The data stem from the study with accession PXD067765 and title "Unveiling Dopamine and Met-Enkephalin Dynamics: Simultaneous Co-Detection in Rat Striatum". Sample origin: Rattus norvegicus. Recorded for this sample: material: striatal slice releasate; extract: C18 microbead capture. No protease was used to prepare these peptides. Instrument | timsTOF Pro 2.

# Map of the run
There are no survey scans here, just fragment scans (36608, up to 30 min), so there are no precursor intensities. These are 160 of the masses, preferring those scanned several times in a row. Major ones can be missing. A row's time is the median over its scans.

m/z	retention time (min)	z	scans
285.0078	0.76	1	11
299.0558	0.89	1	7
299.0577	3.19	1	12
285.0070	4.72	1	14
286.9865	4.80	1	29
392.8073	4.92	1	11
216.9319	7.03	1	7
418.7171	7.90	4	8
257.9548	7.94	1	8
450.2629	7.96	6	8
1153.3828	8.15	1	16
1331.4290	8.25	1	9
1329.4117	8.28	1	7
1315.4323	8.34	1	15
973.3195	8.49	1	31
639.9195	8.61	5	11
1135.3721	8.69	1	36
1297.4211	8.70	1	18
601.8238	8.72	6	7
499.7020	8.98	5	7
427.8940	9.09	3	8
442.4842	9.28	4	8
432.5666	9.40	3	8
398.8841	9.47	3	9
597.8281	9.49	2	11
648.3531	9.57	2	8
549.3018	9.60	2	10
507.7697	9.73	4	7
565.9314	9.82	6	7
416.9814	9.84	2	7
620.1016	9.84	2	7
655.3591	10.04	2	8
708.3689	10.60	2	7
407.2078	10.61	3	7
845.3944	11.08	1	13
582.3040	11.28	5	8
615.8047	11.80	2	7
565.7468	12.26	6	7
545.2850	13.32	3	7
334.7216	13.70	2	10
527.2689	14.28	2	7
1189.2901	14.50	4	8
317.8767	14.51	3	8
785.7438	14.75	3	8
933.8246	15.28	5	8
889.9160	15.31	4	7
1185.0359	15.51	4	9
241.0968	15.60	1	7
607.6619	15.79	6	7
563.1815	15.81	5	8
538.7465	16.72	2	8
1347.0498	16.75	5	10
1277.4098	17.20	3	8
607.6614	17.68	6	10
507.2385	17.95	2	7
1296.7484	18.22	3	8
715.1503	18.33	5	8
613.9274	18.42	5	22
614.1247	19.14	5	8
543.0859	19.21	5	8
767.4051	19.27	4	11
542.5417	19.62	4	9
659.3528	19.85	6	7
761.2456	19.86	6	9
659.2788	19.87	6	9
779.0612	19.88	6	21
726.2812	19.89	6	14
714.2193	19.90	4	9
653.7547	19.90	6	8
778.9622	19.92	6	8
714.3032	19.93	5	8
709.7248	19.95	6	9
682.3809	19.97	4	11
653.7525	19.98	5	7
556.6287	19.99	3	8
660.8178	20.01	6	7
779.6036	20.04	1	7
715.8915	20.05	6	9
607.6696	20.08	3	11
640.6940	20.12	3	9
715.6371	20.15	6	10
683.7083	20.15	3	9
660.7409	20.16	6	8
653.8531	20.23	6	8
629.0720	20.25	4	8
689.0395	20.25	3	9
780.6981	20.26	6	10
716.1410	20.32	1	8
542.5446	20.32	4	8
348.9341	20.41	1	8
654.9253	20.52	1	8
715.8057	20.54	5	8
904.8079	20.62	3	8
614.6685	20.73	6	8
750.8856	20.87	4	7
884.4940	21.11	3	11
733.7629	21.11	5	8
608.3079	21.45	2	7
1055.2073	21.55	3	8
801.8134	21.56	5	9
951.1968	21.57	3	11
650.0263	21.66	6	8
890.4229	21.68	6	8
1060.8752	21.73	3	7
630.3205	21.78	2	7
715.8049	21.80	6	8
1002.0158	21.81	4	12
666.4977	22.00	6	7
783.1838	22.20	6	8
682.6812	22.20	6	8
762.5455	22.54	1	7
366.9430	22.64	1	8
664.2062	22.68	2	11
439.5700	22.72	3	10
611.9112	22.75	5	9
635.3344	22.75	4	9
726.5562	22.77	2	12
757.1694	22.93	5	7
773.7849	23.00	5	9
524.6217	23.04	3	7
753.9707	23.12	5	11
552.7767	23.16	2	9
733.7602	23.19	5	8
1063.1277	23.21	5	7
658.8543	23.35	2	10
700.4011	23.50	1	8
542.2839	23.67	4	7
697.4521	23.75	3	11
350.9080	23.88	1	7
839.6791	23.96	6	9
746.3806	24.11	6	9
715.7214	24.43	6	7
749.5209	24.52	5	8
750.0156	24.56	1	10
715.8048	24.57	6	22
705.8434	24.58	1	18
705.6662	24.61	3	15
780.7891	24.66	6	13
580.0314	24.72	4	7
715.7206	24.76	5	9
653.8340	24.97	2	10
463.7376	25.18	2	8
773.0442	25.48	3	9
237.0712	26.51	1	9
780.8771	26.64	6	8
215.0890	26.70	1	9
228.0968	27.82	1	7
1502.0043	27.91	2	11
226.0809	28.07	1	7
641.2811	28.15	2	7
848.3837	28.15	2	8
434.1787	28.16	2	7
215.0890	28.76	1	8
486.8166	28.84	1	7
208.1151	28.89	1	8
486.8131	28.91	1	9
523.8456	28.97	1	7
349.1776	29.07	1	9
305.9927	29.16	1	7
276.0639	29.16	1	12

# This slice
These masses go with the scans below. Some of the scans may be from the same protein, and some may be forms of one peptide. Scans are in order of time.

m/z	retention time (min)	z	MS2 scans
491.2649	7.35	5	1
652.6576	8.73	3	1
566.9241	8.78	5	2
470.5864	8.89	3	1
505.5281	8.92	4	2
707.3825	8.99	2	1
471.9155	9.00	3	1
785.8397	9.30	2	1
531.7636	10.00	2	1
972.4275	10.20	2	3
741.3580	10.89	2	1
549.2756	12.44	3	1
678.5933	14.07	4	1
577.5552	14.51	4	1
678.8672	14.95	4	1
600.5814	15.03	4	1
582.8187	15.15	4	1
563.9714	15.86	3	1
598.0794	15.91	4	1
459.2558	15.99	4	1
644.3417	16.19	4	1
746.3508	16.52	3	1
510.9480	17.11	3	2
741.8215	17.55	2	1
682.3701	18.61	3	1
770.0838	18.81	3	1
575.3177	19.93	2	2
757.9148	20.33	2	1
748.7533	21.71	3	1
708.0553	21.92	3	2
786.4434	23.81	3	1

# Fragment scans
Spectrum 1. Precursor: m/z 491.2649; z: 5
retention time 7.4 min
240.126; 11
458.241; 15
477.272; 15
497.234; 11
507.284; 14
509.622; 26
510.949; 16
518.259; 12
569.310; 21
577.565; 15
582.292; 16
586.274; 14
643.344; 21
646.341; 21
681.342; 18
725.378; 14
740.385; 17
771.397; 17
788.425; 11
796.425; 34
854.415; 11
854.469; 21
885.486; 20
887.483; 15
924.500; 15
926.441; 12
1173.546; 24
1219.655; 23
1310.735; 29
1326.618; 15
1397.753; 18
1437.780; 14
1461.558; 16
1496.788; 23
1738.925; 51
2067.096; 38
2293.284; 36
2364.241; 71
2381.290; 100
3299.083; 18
Matched peaks:
- y6, 518.259
- y7, 646.341
- y9, 788.425
- y10, 885.486
- y11 2+, 507.284
- y15 3+, 509.622
- y17, 1738.925
- y20, 2067.096
- y23, 2381.290
- b6, 586.274
- b9, 926.441
- y9-NH3, 771.397
- y23-NH3, 2364.241
Proposed sequence: AGEKAEKPDKKEQKPAAKKAGGDA
ID confidence: good, 90%
Runners-up: nothing close
From: Large ribosomal subunit protein eL6 (Rpl6, P21533)

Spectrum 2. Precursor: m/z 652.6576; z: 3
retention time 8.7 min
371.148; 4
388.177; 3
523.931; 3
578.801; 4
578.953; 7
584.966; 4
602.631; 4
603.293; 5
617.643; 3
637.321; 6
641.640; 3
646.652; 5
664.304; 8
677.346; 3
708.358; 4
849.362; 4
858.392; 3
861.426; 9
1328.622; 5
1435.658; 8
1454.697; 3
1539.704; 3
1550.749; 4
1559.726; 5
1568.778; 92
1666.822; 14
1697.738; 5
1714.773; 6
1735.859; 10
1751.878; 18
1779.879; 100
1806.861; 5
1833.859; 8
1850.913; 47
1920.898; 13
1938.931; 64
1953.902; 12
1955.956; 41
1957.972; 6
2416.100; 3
Matched peaks:
- y4, 388.177
- y16, 1714.773
- b5, 637.321
- b6, 708.358
- b12 2+, 677.346
- b14, 1568.778
- b16, 1779.879
- b17, 1850.913
- y4-NH3, 371.148
- y15-H2O, 1559.726
- y16-NH3, 1697.738
- y16-NH3 2+, 849.362
- b14-H2O, 1550.749
- b17-NH3, 1833.859
- a16, 1751.878
- prec-H2O 3+, 646.652
- prec, 1955.956
Proposed sequence: IKHEEAPGHRPTTNPNAS
ID confidence: good, 90%
Runners-up: nothing close
From: Cysteine and glycine-rich protein 1 (Csrp1, P47875)

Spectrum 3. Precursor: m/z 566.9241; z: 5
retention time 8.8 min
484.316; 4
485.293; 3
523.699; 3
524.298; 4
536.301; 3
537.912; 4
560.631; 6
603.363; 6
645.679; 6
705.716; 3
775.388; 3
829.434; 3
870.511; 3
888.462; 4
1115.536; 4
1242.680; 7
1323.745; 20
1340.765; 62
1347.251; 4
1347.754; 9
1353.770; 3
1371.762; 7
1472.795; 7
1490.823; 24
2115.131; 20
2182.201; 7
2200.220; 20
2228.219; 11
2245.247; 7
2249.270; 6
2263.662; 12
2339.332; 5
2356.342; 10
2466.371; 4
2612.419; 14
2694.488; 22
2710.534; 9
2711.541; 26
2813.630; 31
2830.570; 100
Matched peaks:
- y5, 603.363
- y8, 870.511
- y12, 1353.770
- y13, 1490.823
- b11, 1340.765
- b18, 2115.131
- b18 3+, 705.716
- b19, 2228.219
- b20, 2356.342
- b21 2+, 1242.680
- b22, 2612.419
- b23, 2711.541
- y13-H2O, 1472.795
- b11-NH3, 1323.745
- b20-NH3, 2339.332
- b21-H2O, 2466.371
- b23-NH3, 2694.488
- b23-H2O 2+, 1347.251
- b23-NH3 2+, 1347.754
- a19, 2200.220
- prec, 2830.570
- KQKV internal, 484.316
Proposed sequence: KVKRNVSERKDHRPETPGIKQKVT
ID confidence: good, 90%
Runners-up: nothing close
From: Pleckstrin and Sec7 domain containing 3 (Psd3, A0A8I5Y8H6)

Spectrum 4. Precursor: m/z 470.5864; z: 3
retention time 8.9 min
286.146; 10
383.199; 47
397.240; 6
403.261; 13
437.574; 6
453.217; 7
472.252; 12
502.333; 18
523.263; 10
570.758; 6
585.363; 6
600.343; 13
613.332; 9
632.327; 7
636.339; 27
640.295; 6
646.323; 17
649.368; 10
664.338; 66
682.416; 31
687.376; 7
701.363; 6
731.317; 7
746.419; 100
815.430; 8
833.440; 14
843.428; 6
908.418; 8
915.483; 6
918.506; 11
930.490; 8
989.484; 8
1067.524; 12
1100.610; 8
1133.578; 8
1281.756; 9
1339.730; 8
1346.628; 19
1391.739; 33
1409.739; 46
Matched peaks:
- y3, 403.261
- y4, 502.333
- y5, 649.368
- y6, 746.419
- y7, 833.440
- y8, 930.490
- b2, 286.146
- b3, 383.199
- b6, 664.338
- b8, 908.418
- b11 2+, 632.327
- y5-CH4SO, 585.363
- y6-CH4SO, 682.416
- y7-H2O, 815.430
- b6-H2O, 646.323
- b9-H2O, 989.484
- a6, 636.339
- prec, 1409.739
- PM(+15.99)VK internal, 472.252
- PM(+15.99)VKK internal, 600.343
Proposed sequence: REPPPSPM(+15.99)VKKQ
ID confidence: firm, 99%
Runners-up: nothing close
From: Arf-GAP with GTPase, ANK repeat and PH domain-containing protein 2 (Agap2, Q8CGU4)

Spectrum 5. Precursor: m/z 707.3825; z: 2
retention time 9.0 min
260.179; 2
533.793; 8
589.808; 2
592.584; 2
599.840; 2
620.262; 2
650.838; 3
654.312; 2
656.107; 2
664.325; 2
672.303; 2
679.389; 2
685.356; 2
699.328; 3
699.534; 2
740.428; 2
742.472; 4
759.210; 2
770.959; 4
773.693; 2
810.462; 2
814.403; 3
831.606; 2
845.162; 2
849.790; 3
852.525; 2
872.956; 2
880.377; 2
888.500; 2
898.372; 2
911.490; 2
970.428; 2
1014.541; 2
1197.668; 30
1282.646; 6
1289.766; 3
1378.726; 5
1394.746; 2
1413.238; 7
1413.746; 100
Matched peaks:
- y6, 742.472
- y10, 1197.668
- b8, 898.372
- b11, 1282.646
- y7-H2O, 852.525
- prec, 1413.746
Proposed sequence: SEPTEQPEKKKI
ID confidence: good, 90%
Runners-up: nothing close
From: Atlastin-1 (Atl1, Q6PST4)

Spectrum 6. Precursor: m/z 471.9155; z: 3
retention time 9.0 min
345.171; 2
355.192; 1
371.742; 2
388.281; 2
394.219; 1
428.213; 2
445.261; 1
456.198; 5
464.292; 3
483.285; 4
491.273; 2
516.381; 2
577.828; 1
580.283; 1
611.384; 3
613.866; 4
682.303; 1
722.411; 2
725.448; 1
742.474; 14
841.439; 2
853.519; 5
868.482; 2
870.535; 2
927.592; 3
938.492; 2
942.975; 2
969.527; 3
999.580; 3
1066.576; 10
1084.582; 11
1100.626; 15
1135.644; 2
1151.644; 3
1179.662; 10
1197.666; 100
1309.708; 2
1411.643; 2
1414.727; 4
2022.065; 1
Matched peaks:
- y3, 388.281
- y4, 516.381
- y6, 742.474
- y6 2+, 371.742
- y7, 870.535
- y8, 999.580
- y9, 1100.626
- y10, 1197.666
- y6-NH3, 725.448
- y7-NH3, 853.519
- y10-H2O, 1179.662
- y11-NH3, 1309.708
- PEK internal, 355.192
- PTEQ internal, 456.198
- PEKK internal, 483.285
- PEKKK internal, 611.384
- PTEQPE internal, 682.303
Proposed sequence: SEPTEQPEKKKI
ID confidence: firm, 99%
Runners-up: nothing close
From: Atlastin-1 (Atl1, Q6PST4)

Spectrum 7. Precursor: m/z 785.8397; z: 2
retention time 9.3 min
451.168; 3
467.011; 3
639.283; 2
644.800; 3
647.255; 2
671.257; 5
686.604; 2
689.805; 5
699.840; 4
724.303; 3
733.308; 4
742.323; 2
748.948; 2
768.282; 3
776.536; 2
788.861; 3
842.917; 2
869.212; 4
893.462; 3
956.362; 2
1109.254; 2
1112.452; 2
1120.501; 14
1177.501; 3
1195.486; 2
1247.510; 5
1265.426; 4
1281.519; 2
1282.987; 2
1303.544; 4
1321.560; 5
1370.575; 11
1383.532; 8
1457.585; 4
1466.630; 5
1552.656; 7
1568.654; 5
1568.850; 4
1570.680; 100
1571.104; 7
Matched peaks:
- y6, 451.168
- y8, 671.257
- y13, 956.362
- y14, 1112.452
- y18, 1370.575
- y19, 1457.585
- b14, 1120.501
- b15, 1177.501
- b17, 1321.560
- b18 2+, 689.805
- b19 2+, 733.308
- b16-NH3, 1247.510
- b17-H2O, 1303.544
- b19-H2O 2+, 724.303
- prec, 1570.680
Proposed sequence: ISGGGSRGGGGGGYGSGGSS
ID confidence: firm, 99%
Runners-up: nothing close
From: Keratin, type II cytoskeletal 1 (KRT1, P04264, Homo sapiens) (or a close relative), a common contaminant

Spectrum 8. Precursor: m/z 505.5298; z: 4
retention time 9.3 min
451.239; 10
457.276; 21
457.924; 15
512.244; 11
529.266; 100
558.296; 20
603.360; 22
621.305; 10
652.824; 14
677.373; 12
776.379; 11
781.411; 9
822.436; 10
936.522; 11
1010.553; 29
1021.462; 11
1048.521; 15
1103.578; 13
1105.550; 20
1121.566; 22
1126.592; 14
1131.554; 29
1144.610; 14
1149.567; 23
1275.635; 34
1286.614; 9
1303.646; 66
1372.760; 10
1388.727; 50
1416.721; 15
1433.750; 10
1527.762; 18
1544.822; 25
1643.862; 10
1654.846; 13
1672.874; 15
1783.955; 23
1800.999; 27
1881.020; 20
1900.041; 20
Compared with scan 3, this peptide measures about 811.49 Da lighter. Shifted by that mass: that scan's b11 to 529.266 (b4 here), b18 to 1303.646 (b11 here), b19 to 1416.721 (b12 here), b20 to 1544.822 (b13 here), b23 to 1900.041 (b16 here).
Matched peaks:
- b4, 529.266
- b6, 822.436
- b8, 1048.521
- b9, 1149.567
- b11, 1303.646
- b12, 1416.721
- b13, 1544.822
- b14, 1672.874
- b14 3+, 558.296
- b15, 1800.999
- b16, 1900.041
- y4-H2O, 457.276
- y16-H2O 2+, 936.522
- b4-NH3, 512.244
- b7-H2O 2+, 451.239
- b9-H2O, 1131.554
- b11-NH3, 1286.614
- b13-NH3, 1527.762
- b14-H2O, 1654.846
- b15-NH3, 1783.955
- a9, 1121.566
- a11, 1275.635
- a12, 1388.727
Proposed sequence: ERKDHRPETPGIKQKVT
ID confidence: firm, 99%
Runners-up: nothing close
From: Pleckstrin and Sec7 domain containing 3 (Psd3, A0A8I5Y8H6)

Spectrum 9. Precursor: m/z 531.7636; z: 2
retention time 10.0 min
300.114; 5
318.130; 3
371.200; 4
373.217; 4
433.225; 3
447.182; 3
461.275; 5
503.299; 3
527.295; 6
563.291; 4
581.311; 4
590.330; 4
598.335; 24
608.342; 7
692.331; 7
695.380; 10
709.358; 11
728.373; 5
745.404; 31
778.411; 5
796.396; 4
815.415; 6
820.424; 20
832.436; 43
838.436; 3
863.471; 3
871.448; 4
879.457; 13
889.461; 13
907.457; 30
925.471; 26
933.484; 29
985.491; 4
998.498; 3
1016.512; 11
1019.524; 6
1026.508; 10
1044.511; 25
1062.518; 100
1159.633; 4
Matched peaks:
- y3, 371.200
- y5, 598.335
- y6, 745.404
- y7, 832.436
- y8, 933.484
- b3, 318.130
- b6, 692.331
- b7, 820.424
- b8, 907.457
- y5-NH3, 581.311
- y6-NH3, 728.373
- y7-NH3, 815.415
- b3-H2O, 300.114
- b4-H2O, 447.182
- a8, 879.457
- prec, 1062.518
- FARK internal, 503.299
Proposed sequence: (+42.01)-STSFARKSH
ID confidence: firm, 99%
Runners-up: nothing close
From: 2',3'-cyclic-nucleotide 3'-phosphodiesterase (Cnp, P13233)

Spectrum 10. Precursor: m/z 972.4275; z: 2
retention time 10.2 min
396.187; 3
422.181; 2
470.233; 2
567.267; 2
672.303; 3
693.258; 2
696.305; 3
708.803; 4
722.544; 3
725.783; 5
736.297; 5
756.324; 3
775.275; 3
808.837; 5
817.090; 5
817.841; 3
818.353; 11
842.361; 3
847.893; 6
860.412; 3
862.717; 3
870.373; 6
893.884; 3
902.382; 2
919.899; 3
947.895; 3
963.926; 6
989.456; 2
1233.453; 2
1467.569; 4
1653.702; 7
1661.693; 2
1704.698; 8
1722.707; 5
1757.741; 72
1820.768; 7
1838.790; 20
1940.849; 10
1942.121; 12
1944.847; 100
Matched peaks:
- y6, 567.267
- y7, 696.305
- y9, 870.373
- y12, 1233.453
- y17, 1757.741
- b18, 1838.790
- b18 2+, 919.899
- b16-H2O 2+, 817.841
- b16-NH3 2+, 818.353
- b17-NH3, 1722.707
- b18-H2O, 1820.768
- prec-NH3 2+, 963.926
- PGQKNM(+15.99) internal, 672.303
Proposed sequence: SVPGQKNM(+15.99)ESSSETSSSVS
ID confidence: good, 90%
Runners-up: nothing close
From: Dmx-like 2 (Dmxl2, F1M3W5)

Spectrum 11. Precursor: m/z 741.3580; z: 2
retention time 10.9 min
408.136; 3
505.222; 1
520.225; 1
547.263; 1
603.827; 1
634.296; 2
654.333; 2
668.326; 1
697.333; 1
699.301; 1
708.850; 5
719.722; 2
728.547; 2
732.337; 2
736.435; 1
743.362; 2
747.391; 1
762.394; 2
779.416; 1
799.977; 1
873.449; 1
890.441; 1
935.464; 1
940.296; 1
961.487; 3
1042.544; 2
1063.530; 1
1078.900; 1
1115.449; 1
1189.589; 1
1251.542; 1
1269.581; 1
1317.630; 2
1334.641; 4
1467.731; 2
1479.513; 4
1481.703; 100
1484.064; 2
Matched peaks:
- y5, 547.263
- y6, 634.296
- y7, 762.394
- y8, 890.441
- y9, 961.487
- y11, 1189.589
- b3, 408.136
- b9, 1063.530
- b12, 1334.641
- b12-NH3, 1317.630
- prec-H2O 2+, 732.337
- prec, 1481.703
Proposed sequence: YEDIAQKSKAEAE
ID confidence: firm, 99%
Runners-up: nothing close
From: Keratin, type II cytoskeletal 1 (KRT1, P04264, Homo sapiens) (or a close relative), a common contaminant

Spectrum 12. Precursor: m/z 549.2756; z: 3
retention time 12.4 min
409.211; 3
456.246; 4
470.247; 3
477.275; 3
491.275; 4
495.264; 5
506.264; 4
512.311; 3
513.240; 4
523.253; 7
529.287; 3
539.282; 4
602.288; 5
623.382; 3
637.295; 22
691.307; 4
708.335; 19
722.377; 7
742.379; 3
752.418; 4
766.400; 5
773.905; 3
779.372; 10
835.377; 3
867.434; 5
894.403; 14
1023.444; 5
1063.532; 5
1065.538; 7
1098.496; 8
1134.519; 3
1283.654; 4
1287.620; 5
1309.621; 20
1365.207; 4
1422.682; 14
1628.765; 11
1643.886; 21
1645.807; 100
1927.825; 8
Matched peaks:
- y3, 409.211
- y4, 523.253
- y5, 637.295
- y6, 708.335
- y7, 779.372
- y8, 894.403
- y9, 1023.444
- b5, 495.264
- b7, 752.418
- b8, 867.434
- y6-NH3, 691.307
- y10-NH3, 1134.519
Proposed sequence: (-17.03)-QLVNGKEDAANNYAR
ID confidence: good, 90%
Runners-up: nothing close
From: Tubulin alpha chain (Tubal3, F1LUM5)

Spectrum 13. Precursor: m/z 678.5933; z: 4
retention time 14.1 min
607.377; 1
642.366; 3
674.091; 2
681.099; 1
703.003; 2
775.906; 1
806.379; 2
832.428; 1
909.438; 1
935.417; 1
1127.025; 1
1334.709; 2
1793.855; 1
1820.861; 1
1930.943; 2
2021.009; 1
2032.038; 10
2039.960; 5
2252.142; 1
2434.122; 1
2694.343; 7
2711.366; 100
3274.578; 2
Matched peaks:
- y5, 607.377
- y14 2+, 832.428
- y17, 2021.009
- b6, 806.379
- b7, 935.417
- b20-H2O, 2434.122
- prec-H2O 4+, 674.091
- prec, 2711.366
Proposed sequence: RNKYEDEINKRTNAENEFVTIK
ID confidence: good, 90%
Runners-up: nothing close
From: Keratin, type II cytoskeletal 1 (KRT1, P04264, Homo sapiens) (or a close relative), a common contaminant

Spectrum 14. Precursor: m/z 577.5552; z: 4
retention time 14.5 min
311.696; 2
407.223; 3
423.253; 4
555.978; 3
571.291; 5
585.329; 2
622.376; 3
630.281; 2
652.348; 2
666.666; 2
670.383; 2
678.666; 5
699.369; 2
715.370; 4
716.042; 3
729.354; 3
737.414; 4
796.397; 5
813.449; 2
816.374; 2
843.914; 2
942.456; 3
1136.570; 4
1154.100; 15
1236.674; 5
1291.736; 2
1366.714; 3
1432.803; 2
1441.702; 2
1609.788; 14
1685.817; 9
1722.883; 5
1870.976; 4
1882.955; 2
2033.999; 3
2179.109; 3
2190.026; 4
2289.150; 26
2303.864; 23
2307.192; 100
Matched peaks:
- y3, 423.253
- y5, 622.376
- y5 2+, 311.696
- y6, 737.414
- y10, 1236.674
- y13, 1609.788
- y14, 1722.883
- y18, 2179.109
- b5, 585.329
- b7, 813.449
- b7 2+, 407.223
- b8, 942.456
- b12 2+, 729.354
- b14, 1685.817
- b17 3+, 666.666
- y17-NH3, 2033.999
- b7-NH3, 796.397
- prec 2+, 1154.100
- prec, 2307.192
Proposed sequence: KKQAELDEEEKEIDAKLKY
ID confidence: firm, 99%
Runners-up: nothing close
From: Protein bassoon (Bsn, O88778)

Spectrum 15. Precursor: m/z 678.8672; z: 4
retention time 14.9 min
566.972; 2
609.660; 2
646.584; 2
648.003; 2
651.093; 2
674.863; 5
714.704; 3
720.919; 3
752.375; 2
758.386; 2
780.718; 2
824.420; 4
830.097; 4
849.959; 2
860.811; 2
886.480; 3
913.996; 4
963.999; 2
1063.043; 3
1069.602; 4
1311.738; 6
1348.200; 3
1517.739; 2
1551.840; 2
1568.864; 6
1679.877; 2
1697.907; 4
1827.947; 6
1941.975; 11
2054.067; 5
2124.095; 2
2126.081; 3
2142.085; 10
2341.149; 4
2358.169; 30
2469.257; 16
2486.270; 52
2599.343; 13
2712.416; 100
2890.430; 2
Matched peaks:
- y9, 1069.602
- y11, 1311.738
- y13, 1568.864
- y14, 1697.907
- y15 2+, 913.996
- y15 3+, 609.660
- y16, 1941.975
- y16 3+, 648.003
- y18, 2142.085
- y18 3+, 714.704
- y20, 2358.169
- y21, 2486.270
- y22, 2599.343
- b8, 886.480
- b22 3+, 860.811
- y13-NH3, 1551.840
- y14-H2O, 1679.877
- y18-H2O, 2124.095
- y18-NH3 2+, 1063.043
- y20-NH3, 2341.149
- y21-NH3, 2469.257
- prec, 2712.416
Proposed sequence: ILKSESLDEEEKLELQRRLAAQN
ID confidence: firm, 99%
Runners-up: nothing close
From: cAMP regulated phosphoprotein 21 (Arpp21, A0A0G2JVX9)

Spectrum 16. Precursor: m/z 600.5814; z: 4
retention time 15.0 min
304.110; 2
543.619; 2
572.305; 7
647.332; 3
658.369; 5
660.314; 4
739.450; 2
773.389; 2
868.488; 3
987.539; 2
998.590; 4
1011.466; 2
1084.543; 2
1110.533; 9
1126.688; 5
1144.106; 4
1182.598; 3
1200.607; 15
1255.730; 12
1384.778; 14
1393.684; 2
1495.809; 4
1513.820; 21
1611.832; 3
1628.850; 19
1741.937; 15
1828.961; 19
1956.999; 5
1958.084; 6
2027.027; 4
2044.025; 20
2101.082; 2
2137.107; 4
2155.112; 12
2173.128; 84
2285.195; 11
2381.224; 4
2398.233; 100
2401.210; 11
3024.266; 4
Relative to scan 15, the neutral mass is about 313.14 Da lighter. Moved by the same mass, divided by the ion's charge: that scan's y11 to 998.590 (y8 here), y13 to 1255.730 (y10 here), y14 to 1384.778 (y11 here), y16 to 1628.850 (y13 here), y16 3+ to 543.619 (y13 3+ here).
Matched peaks:
- y8, 998.590
- y9, 1126.688
- y10, 1255.730
- y11, 1384.778
- y12, 1513.820
- y13, 1628.850
- y13 3+, 543.619
- y14, 1741.937
- y15, 1828.961
- y18, 2173.128
- y19 4+, 572.305
- b6, 658.369
- y6-NH3, 739.450
- y12-H2O, 1495.809
- y13-NH3, 1611.832
- y17-H2O, 2027.027
- y18-H2O, 2155.112
- SES internal, 304.110
Proposed sequence: ILKSESLDEEEKLELQRRLA
ID confidence: firm, 99%
Runners-up: nothing close
From: cAMP regulated phosphoprotein 21 (Arpp21, A0A0G2JVX9)

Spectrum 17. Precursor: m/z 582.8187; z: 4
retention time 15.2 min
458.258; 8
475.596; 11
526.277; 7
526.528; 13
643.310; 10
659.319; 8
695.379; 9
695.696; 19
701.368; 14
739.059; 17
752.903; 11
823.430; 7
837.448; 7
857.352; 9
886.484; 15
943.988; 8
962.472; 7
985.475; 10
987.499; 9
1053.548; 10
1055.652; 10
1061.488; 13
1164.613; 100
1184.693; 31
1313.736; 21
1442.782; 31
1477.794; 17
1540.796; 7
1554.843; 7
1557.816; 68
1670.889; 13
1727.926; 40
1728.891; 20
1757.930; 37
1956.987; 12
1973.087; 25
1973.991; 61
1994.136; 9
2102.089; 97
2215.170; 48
Relative to scan 16, this peptide measures about 71.05 Da lighter. Moved by the same mass: that scan's y9 to 1055.652 (y8 here), y10 to 1184.693 (y9 here), y11 to 1313.736 (y10 here), y12 to 1442.782 (y11 here), y13 to 1557.816 (y12 here).
Matched peaks:
- y8, 1055.652
- y9, 1184.693
- y10, 1313.736
- y11, 1442.782
- y12, 1557.816
- y13, 1670.889
- y14, 1757.930
- y15 2+, 943.988
- y16, 1973.991
- y16 2+, 987.499
- y17, 2102.089
- y17 4+, 526.277
- y18, 2215.170
- y18 3+, 739.059
- b8, 886.484
- y12-NH3, 1540.796
- y16-NH3, 1956.987
- LKSE internal, 458.258
- y17 4+ iso1, 526.528
Proposed sequence: ILKSESLDEEEKLELQRRL
ID confidence: firm, 99%
Runners-up: nothing close
From: cAMP regulated phosphoprotein 21 (Arpp21, A0A0G2JVX9)

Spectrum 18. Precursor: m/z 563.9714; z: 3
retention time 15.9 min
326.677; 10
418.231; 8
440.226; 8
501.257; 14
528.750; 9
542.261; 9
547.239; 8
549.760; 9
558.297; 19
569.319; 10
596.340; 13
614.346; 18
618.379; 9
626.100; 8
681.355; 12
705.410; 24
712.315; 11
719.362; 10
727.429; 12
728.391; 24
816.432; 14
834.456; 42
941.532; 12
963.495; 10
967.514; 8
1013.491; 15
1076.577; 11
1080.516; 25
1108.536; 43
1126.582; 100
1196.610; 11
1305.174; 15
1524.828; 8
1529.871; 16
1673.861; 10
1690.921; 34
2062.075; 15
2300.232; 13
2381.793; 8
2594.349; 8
Matched peaks:
- y5, 618.379
- y6, 705.410
- y7, 834.456
- y8, 963.495
- y9, 1076.577
- b6, 614.346
- b7, 727.429
- y7-H2O, 816.432
- b6-H2O, 596.340
- b9-H2O, 967.514
- prec-NH3 3+, 558.297
Proposed sequence: KSVDAILEESTEKLK
ID confidence: good, 90%
Runners-up: nothing close
From: Ubiquitin carboxyl-terminal hydrolase 47 (Usp47, A0A8I6A571)

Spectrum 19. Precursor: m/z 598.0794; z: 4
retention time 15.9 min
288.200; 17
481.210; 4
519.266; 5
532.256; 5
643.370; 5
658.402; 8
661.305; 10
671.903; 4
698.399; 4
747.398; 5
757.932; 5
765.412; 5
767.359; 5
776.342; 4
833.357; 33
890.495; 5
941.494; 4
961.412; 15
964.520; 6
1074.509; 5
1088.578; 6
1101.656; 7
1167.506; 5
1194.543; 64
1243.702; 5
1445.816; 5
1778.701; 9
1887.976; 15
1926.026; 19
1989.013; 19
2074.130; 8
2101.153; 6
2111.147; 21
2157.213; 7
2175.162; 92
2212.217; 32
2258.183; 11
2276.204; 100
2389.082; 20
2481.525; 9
Matched peaks:
- y2, 288.200
- y5, 661.305
- y6, 776.342
- y7, 833.357
- y8, 961.412
- y8 2+, 481.210
- y9, 1074.509
- y17, 2074.130
- y18, 2175.162
- y19, 2276.204
- b11 2+, 658.402
- y18-CH4SO, 2111.147
- y19-CH4SO, 2212.217
- y19-H2O, 2258.183
Proposed sequence: LTTM(+15.99)LLRIKKTIQGDEEDLR
ID confidence: firm, 99%
Runners-up: nothing close
From: Alpha-soluble NSF attachment protein (Napa, P54921)

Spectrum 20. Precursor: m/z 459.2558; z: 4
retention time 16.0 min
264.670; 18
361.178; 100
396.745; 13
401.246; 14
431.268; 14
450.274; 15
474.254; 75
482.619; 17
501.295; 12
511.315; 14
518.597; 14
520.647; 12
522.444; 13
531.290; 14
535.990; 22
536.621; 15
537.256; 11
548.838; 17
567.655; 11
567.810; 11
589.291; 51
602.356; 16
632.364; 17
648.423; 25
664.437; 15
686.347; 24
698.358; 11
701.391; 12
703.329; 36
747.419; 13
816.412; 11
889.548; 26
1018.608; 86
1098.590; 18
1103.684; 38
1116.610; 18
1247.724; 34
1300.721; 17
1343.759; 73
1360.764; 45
Matched peaks:
- y3, 361.178
- y4, 474.254
- y5, 589.291
- y6, 703.329
- y7, 816.412
- y9 2+, 537.256
- y13 3+, 536.621
- b4, 511.315
- b7, 889.548
- b8, 1018.608
- b11, 1360.764
- b14 3+, 567.655
- b8-NH3 2+, 501.295
- b11-NH3, 1343.759
Proposed sequence: (+42.01)-ALKRIHKELNDLARD
ID confidence: firm, 99%
Runners-up: nothing close
From: Ubiquitin-conjugating enzyme E2 D2 (Ube2d2, P62839)

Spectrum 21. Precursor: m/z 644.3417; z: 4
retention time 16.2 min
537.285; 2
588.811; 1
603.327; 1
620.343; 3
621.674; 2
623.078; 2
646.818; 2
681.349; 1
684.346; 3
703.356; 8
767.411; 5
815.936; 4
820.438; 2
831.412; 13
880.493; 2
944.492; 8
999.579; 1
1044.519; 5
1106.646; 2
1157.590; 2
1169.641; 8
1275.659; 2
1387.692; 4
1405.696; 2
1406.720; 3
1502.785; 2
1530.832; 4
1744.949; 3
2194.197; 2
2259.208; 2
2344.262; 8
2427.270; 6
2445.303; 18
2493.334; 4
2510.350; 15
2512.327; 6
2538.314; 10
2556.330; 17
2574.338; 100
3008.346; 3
Against scan 9, the neutral mass is about 1511.83 Da heavier. Shared peaks include that scan's b7. Moved by the same mass: scan 9's y7 to 2344.262 (y19 here), y8 to 2445.303 (y20 here).
Matched peaks:
- y4, 537.285
- y5, 684.346
- y6, 831.412
- y7, 944.492
- y9, 1169.641
- y12, 1530.832
- y19, 2344.262
- y20, 2445.303
- b7, 820.438
- b9, 1044.519
- b11 2+, 646.818
- b12, 1405.696
- b12 2+, 703.356
- b13, 1502.785
- b14 2+, 815.936
- b18, 2194.197
- y5-CH4SO, 620.343
- y6-CH4SO, 767.411
- y7-CH4SO, 880.493
- y20-H2O, 2427.270
- b12-H2O, 1387.692
- prec, 2574.338
Proposed sequence: (+42.01)-STSFARKSHTFLPKIFFRKM(+15.99)S
ID confidence: firm, 99%
Runners-up: nothing close
From: 2',3'-cyclic-nucleotide 3'-phosphodiesterase (Cnp, P13233)

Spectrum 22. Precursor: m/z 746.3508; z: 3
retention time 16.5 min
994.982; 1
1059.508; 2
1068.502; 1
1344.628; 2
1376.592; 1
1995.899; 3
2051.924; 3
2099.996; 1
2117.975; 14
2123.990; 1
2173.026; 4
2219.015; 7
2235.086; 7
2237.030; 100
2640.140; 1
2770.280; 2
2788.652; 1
Matched peaks:
- y17, 1995.899
- y18, 2123.990
- b17 2+, 994.982
- b18, 2117.975
- b18 2+, 1059.508
- b18-H2O, 2099.996
- prec, 2237.030
Proposed sequence: (+42.01)-AKEGVEKAEETEQM(+15.99)IEKET
ID confidence: tentative, 60%
Runners-up: nothing close
From: Vesicle amine transport 1-like (Vat1l, M0R3N4), if the peptide is right

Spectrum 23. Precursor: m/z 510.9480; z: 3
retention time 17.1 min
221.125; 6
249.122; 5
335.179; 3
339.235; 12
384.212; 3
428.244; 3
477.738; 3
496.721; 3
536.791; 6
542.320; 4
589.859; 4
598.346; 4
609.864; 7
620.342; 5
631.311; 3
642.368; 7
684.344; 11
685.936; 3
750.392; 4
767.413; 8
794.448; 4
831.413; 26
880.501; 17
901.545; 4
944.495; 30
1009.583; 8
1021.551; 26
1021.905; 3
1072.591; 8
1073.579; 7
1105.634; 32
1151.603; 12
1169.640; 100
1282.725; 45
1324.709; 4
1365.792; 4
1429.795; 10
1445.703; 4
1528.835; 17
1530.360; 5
Relative to scan 21, the neutral mass is about 1043.52 Da lighter. Shared peaks include scan 21's y5, y6, y7 and y9.
Matched peaks:
- y5, 684.344
- y6, 831.413
- y7, 944.495
- y8, 1072.591
- y9, 1169.640
- y10, 1282.725
- y10 3+, 428.244
- y11, 1429.795
- b2, 249.122
- y5-CH4SO, 620.342
- y6-CH4SO, 767.413
- y7-CH4SO, 880.501
- y9-CH4SO, 1105.634
- y11-CH4SO, 1365.792
- a2, 221.125
- LPK internal, 339.235
- y8 iso1, 1073.579
Proposed sequence: TFLPKIFFRKM(+15.99)S
ID confidence: firm, 99%
Runners-up: nothing close
From: 2',3'-cyclic-nucleotide 3'-phosphodiesterase (Cnp, P13233)

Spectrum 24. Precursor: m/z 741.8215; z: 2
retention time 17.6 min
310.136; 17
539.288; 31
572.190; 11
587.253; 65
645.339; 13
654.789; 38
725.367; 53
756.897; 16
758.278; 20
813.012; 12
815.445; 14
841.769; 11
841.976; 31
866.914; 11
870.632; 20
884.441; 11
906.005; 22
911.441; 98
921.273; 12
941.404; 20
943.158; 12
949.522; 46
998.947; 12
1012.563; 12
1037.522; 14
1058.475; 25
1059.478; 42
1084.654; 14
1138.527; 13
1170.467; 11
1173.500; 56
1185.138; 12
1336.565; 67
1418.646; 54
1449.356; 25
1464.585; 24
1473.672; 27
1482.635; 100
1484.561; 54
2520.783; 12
Matched peaks:
- y2, 310.136
- y4, 572.190
- y5, 758.278
- b5, 539.288
- b6, 725.367
- b7, 911.441
- b8, 1058.475
- b9, 1173.500
- b9 2+, 587.253
- b10, 1336.565
- prec, 1482.635
Proposed sequence: VGRPEWWM(+15.99)DYQ
ID confidence: firm, 99%
Runners-up: nothing close
From: Proenkephalin-A (Penk, P04094)

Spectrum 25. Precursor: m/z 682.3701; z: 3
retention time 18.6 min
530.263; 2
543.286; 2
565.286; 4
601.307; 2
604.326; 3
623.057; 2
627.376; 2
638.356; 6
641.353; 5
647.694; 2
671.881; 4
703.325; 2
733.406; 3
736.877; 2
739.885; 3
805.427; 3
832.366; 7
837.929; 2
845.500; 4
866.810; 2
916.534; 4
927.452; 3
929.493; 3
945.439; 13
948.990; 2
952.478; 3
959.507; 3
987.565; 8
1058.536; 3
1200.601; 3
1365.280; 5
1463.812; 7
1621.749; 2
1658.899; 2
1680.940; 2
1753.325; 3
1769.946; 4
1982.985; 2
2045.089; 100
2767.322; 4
Matched peaks:
- y6, 604.326
- y8, 845.500
- y9, 916.534
- y10, 987.565
- y13 2+, 671.881
- b7, 703.325
- b8, 832.366
- b9, 945.439
- b10, 1058.536
- b11 2+, 565.286
- b12, 1200.601
- b17, 1769.946
- b9-H2O, 927.452
- prec, 2045.089
Proposed sequence: KGSVSEDELIAAIKEAKGLS
ID confidence: good, 90%
Runners-up: nothing close
From: Reticulon-1 (Rtn1, Q64548)

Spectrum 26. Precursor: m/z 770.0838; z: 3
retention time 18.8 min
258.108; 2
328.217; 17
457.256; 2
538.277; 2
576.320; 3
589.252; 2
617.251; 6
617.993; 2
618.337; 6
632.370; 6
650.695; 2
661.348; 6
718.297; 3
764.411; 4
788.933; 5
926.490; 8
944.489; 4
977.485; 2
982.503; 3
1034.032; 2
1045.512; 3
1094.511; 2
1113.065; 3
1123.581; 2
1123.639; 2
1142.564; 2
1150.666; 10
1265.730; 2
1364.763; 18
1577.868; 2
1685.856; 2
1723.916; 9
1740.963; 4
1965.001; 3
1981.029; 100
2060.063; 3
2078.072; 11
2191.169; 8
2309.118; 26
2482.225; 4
Matched peaks:
- y3, 328.217
- y4, 457.256
- y8, 944.489
- y9, 1045.512
- y18 2+, 1034.032
- b10, 1150.666
- b11 2+, 632.370
- b12, 1364.763
- b14 2+, 788.933
- b15, 1723.916
- b16 2+, 926.490
- b17, 1981.029
- b18, 2078.072
- b19, 2191.169
- b17-NH3 2+, 982.503
- b18-H2O, 2060.063
- prec-NH3 3+, 764.411
- EQ internal, 258.108
- PDFQE internal, 617.251
Proposed sequence: LKPRLGEQEVITPDFQEPLV
ID confidence: firm, 99%
Runners-up: nothing close
From: Neurocan core protein (Ncan, P55067)

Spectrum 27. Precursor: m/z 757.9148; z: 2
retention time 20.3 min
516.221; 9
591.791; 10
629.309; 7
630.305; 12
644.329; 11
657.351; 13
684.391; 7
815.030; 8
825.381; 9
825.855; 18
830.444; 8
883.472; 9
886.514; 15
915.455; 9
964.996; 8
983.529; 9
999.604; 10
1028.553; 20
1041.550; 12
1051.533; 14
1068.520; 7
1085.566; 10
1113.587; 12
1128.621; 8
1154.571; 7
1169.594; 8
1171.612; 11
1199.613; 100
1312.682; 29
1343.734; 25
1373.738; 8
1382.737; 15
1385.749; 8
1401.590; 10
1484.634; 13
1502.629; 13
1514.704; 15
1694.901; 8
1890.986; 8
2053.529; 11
Matched peaks:
- y9, 886.514
- y10, 999.604
- y11, 1128.621
- b5, 516.221
- b6, 629.309
- b9, 915.455
- b10, 1028.553
- b11, 1085.566
- b12, 1199.613
- b13, 1312.682
- b11-NH3, 1068.520
- b12-NH3 2+, 591.791
- a12, 1171.612
Proposed sequence: ATVDELKASIGNIAL
ID confidence: firm, 99%
Runners-up: nothing close
From: SH3-containing GRB2-like protein 3-interacting protein 1 (Sgip1, P0DJJ3)

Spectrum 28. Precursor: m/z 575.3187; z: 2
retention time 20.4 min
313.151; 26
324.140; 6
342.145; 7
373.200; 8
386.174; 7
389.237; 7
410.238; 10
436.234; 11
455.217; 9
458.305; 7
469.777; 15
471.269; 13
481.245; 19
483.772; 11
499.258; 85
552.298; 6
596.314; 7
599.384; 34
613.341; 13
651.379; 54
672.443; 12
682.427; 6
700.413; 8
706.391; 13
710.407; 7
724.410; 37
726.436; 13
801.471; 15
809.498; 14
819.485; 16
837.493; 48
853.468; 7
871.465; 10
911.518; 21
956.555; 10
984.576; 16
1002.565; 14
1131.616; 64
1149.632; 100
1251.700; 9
Matched peaks:
- y2, 313.151
- y5, 651.379
- y7, 911.518
- b3, 386.174
- b4, 499.258
- b5, 596.314
- b6, 724.410
- b7, 837.493
- b8, 984.576
- b4-H2O, 481.245
- b6-H2O, 706.391
- b7-H2O, 819.485
- b7-H2O 2+, 410.238
- b8-H2O 2+, 483.772
- a4, 471.269
- a7, 809.498
- a8, 956.555
- prec, 1149.632
Proposed sequence: HTFLPKIFF
ID confidence: firm, 98%
Runners-up: nothing close
From: 2',3'-cyclic-nucleotide 3'-phosphodiesterase (Cnp, P13233)

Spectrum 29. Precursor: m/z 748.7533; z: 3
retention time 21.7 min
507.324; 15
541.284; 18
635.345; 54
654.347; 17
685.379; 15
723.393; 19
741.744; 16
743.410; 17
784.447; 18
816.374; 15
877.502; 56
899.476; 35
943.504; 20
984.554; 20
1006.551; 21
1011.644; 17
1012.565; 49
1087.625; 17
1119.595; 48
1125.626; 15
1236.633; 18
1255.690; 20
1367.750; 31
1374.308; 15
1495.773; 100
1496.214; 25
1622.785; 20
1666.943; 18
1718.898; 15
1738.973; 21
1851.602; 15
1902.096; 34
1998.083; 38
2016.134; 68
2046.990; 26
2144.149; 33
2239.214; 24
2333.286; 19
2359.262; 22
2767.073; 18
Matched peaks:
- y7, 877.502
- y9, 1119.595
- y17, 2016.134
- b6, 685.379
- b7, 784.447
- b8, 899.476
- b9, 1012.565
- b10, 1125.626
- b12, 1367.750
- b15, 1738.973
- b16 2+, 943.504
- y17-H2O, 1998.083
Proposed sequence: VELQSKVDLLNQEIEFLKV
ID confidence: firm, 99%
Runners-up: nothing close
From: Keratin, type II cytoskeletal 2 epidermal (KRT2, P35908, Homo sapiens) (or a close relative), a common contaminant

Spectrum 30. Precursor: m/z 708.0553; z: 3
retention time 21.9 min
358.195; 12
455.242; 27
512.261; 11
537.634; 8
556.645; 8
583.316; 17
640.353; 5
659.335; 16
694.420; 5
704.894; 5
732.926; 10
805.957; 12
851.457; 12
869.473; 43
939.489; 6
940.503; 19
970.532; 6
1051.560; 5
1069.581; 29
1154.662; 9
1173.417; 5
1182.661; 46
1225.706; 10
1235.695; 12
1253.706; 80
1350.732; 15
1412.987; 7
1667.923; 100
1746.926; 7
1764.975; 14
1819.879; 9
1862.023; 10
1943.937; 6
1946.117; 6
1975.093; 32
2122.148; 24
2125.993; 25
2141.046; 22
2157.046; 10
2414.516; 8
Matched peaks:
- y3, 358.195
- y4, 455.242
- y5, 512.261
- y6, 659.335
- y8, 869.473
- y9, 940.503
- b10, 1069.581
- b11, 1182.661
- b12, 1253.706
- b13, 1350.732
- b15 2+, 805.957
- b16, 1667.923
- b17, 1764.975
- b18, 1862.023
- b19, 1975.093
- y8-H2O, 851.457
- b10-H2O, 1051.560
- b11-NH3 2+, 583.316
- b12-H2O, 1235.695
- a11, 1154.662
- a12, 1225.706
- prec, 2122.148
Proposed sequence: SKKPLDDTLALAPLFGPPLE
ID confidence: firm, 99%
Runners-up: nothing close
From: SH3-containing GRB2-like protein 3-interacting protein 1 (Sgip1, P0DJJ3)

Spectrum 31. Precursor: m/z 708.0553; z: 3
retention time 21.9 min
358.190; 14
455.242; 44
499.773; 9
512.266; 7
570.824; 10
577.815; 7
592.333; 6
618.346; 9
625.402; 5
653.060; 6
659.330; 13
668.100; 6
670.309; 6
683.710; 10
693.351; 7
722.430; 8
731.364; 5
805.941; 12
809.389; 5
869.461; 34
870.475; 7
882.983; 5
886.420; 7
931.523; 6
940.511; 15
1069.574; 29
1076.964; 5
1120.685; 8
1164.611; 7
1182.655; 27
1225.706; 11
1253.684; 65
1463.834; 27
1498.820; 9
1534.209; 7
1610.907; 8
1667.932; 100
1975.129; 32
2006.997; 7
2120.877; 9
Same precursor as scan 30 and at about the same time. Shared peaks include scan 30's b16, b19, y3, y4, y5, y6, y8 and y9.
Matched peaks:
- y3, 358.190
- y4, 455.242
- y5, 512.266
- y6, 659.330
- y8, 869.461
- y9, 940.511
- b9 2+, 499.773
- b10, 1069.574
- b11, 1182.655
- b12, 1253.684
- b14, 1463.834
- b15, 1610.907
- b15 2+, 805.941
- b16, 1667.932
- b17 2+, 882.983
- b18 2+, 931.523
- b19, 1975.129
- b11-H2O, 1164.611
- b12-H2O 2+, 618.346
- a12, 1225.706
- y8 iso1, 870.475
Proposed sequence: SKKPLDDTLALAPLFGPPLE
ID confidence: firm, 99%
Runners-up: nothing close
From: SH3-containing GRB2-like protein 3-interacting protein 1 (Sgip1, P0DJJ3)

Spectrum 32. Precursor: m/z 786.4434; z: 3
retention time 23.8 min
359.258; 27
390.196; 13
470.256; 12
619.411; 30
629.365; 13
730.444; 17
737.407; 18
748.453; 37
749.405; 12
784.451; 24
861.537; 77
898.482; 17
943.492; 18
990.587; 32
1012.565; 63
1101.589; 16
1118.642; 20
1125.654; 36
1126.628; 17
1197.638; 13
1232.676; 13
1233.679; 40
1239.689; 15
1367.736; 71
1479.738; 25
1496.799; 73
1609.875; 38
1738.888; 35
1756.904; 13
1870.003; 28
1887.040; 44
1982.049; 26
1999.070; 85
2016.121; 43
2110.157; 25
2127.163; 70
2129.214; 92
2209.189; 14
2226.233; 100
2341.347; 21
Compared with scan 29, the neutral mass is about 113.07 Da heavier. Recurring here: scan 29's b7, b9, b12 and b16 2+. Shifted by that mass: scan 29's y7 to 990.587 (y8 here), y9 to 1232.676 (y10 here), y17 to 2129.214 (y18 here).
Matched peaks:
- y3, 359.258
- y5, 619.411
- y6, 748.453
- y7, 861.537
- y8, 990.587
- y9, 1118.642
- y10, 1232.676
- y17, 2016.121
- y18, 2129.214
- b4, 470.256
- b7, 784.451
- b9, 1012.565
- b10, 1125.654
- b11, 1239.689
- b12, 1367.736
- b13, 1496.799
- b14, 1609.875
- b15, 1738.888
- b16 2+, 943.492
- b17, 1999.070
- b18, 2127.163
- b19, 2226.233
- y6-H2O, 730.444
- b13-NH3, 1479.738
- b17-NH3, 1982.049
- b18-NH3, 2110.157
- b19-NH3, 2209.189
- IEF internal, 390.196
Proposed sequence: VELQSKVDLLNQEIEFLKVL
ID confidence: firm, 99%
Runners-up: nothing close
From: Keratin, type II cytoskeletal 2 epidermal (KRT2, P35908, Homo sapiens) (or a close relative), a common contaminant

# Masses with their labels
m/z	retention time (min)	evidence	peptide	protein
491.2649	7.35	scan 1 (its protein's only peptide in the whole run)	AGEKAEKPDKKEQKPAAKKAGGDA	Rpl6 (rests on one peptide)
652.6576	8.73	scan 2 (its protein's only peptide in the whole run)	IKHEEAPGHRPTTNPNAS	Csrp1 (rests on one peptide)
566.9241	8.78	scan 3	KVKRNVSERKDHRPETPGIKQKVT	Psd3
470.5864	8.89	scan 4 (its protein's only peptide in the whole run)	REPPPSPM(+15.99)VKKQ	Agap2 (rests on one peptide)
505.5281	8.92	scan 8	ERKDHRPETPGIKQKVT	Psd3
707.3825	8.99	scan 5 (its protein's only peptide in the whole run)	SEPTEQPEKKKI	Atl1 (rests on one peptide)
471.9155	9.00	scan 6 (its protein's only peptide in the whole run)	SEPTEQPEKKKI	Atl1 (rests on one peptide)
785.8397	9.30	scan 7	ISGGGSRGGGGGGYGSGGSS	KRT1 of Homo sapiens (or a close relative), a contaminant
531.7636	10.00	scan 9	(+42.01)-STSFARKSH	Cnp
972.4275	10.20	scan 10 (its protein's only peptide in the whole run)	SVPGQKNM(+15.99)ESSSETSSSVS	Dmxl2 (rests on one peptide)
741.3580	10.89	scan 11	YEDIAQKSKAEAE	KRT1 of Homo sapiens (or a close relative), a contaminant
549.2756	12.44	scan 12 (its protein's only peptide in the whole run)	(-17.03)-QLVNGKEDAANNYAR	Tubal3 (rests on one peptide)
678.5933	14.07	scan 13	RNKYEDEINKRTNAENEFVTIK	KRT1 of Homo sapiens (or a close relative), a contaminant
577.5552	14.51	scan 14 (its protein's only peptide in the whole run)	KKQAELDEEEKEIDAKLKY	Bsn (rests on one peptide)
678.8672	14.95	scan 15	ILKSESLDEEEKLELQRRLAAQN	Arpp21
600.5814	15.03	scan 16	ILKSESLDEEEKLELQRRLA	Arpp21
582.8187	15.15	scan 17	ILKSESLDEEEKLELQRRL	Arpp21
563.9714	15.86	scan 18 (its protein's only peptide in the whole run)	KSVDAILEESTEKLK	Usp47 (rests on one peptide)
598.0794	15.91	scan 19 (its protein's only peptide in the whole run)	LTTM(+15.99)LLRIKKTIQGDEEDLR	Napa (rests on one peptide)
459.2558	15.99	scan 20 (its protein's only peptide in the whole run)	(+42.01)-ALKRIHKELNDLARD	Ube2d2 (rests on one peptide)
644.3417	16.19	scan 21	(+42.01)-STSFARKSHTFLPKIFFRKM(+15.99)S	Cnp
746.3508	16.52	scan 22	(+42.01)-AKEGVEKAEETEQM(+15.99)IEKET (uncertain)	Vat1l, if the peptide is right
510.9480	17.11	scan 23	TFLPKIFFRKM(+15.99)S	Cnp
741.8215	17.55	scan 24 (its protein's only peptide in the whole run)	VGRPEWWM(+15.99)DYQ	Penk (rests on one peptide)
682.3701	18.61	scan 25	KGSVSEDELIAAIKEAKGLS	Rtn1
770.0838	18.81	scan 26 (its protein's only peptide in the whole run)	LKPRLGEQEVITPDFQEPLV	Ncan (rests on one peptide)
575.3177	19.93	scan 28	HTFLPKIFF	Cnp
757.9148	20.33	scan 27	ATVDELKASIGNIAL	Sgip1
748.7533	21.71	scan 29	VELQSKVDLLNQEIEFLKV	KRT2 of Homo sapiens (or a close relative), a contaminant
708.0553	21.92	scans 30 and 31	SKKPLDDTLALAPLFGPPLE	Sgip1
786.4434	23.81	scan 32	VELQSKVDLLNQEIEFLKVL	KRT2 of Homo sapiens (or a close relative), a contaminant

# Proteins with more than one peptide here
- Scans 3 and 8: 2 peptides of Pleckstrin and Sec7 domain containing 3 (Psd3, A0A8I5Y8H6). These scans cover residues 1273-1296 of its 1296 residues.
- Scans 7, 11 and 13: 3 peptides of Keratin, type II cytoskeletal 1 (KRT1, P04264, Homo sapiens), a common contaminant. These scans cover residues 267-288, 358-370 and 512-531 of its 644 residues.
- Scans 9, 21, 23 and 28: 4 peptides of 2',3'-cyclic-nucleotide 3'-phosphodiesterase (Cnp, P13233). These scans cover residues 2-22 of its 420 residues.
- Scans 15, 16 and 17: 3 peptides of cAMP regulated phosphoprotein 21 (Arpp21, A0A0G2JVX9). These scans cover residues 27-49 of its 844 residues.
- Scans 27, 30 and 31: 2 peptides of SH3-containing GRB2-like protein 3-interacting protein 1 (Sgip1, P0DJJ3). These scans cover residues 134-148 and 187-206 of its 827 residues.
- Scans 29 and 32: 2 peptides of Keratin, type II cytoskeletal 2 epidermal (KRT2, P35908, Homo sapiens), a common contaminant. These scans cover residues 297-316 of its 639 residues.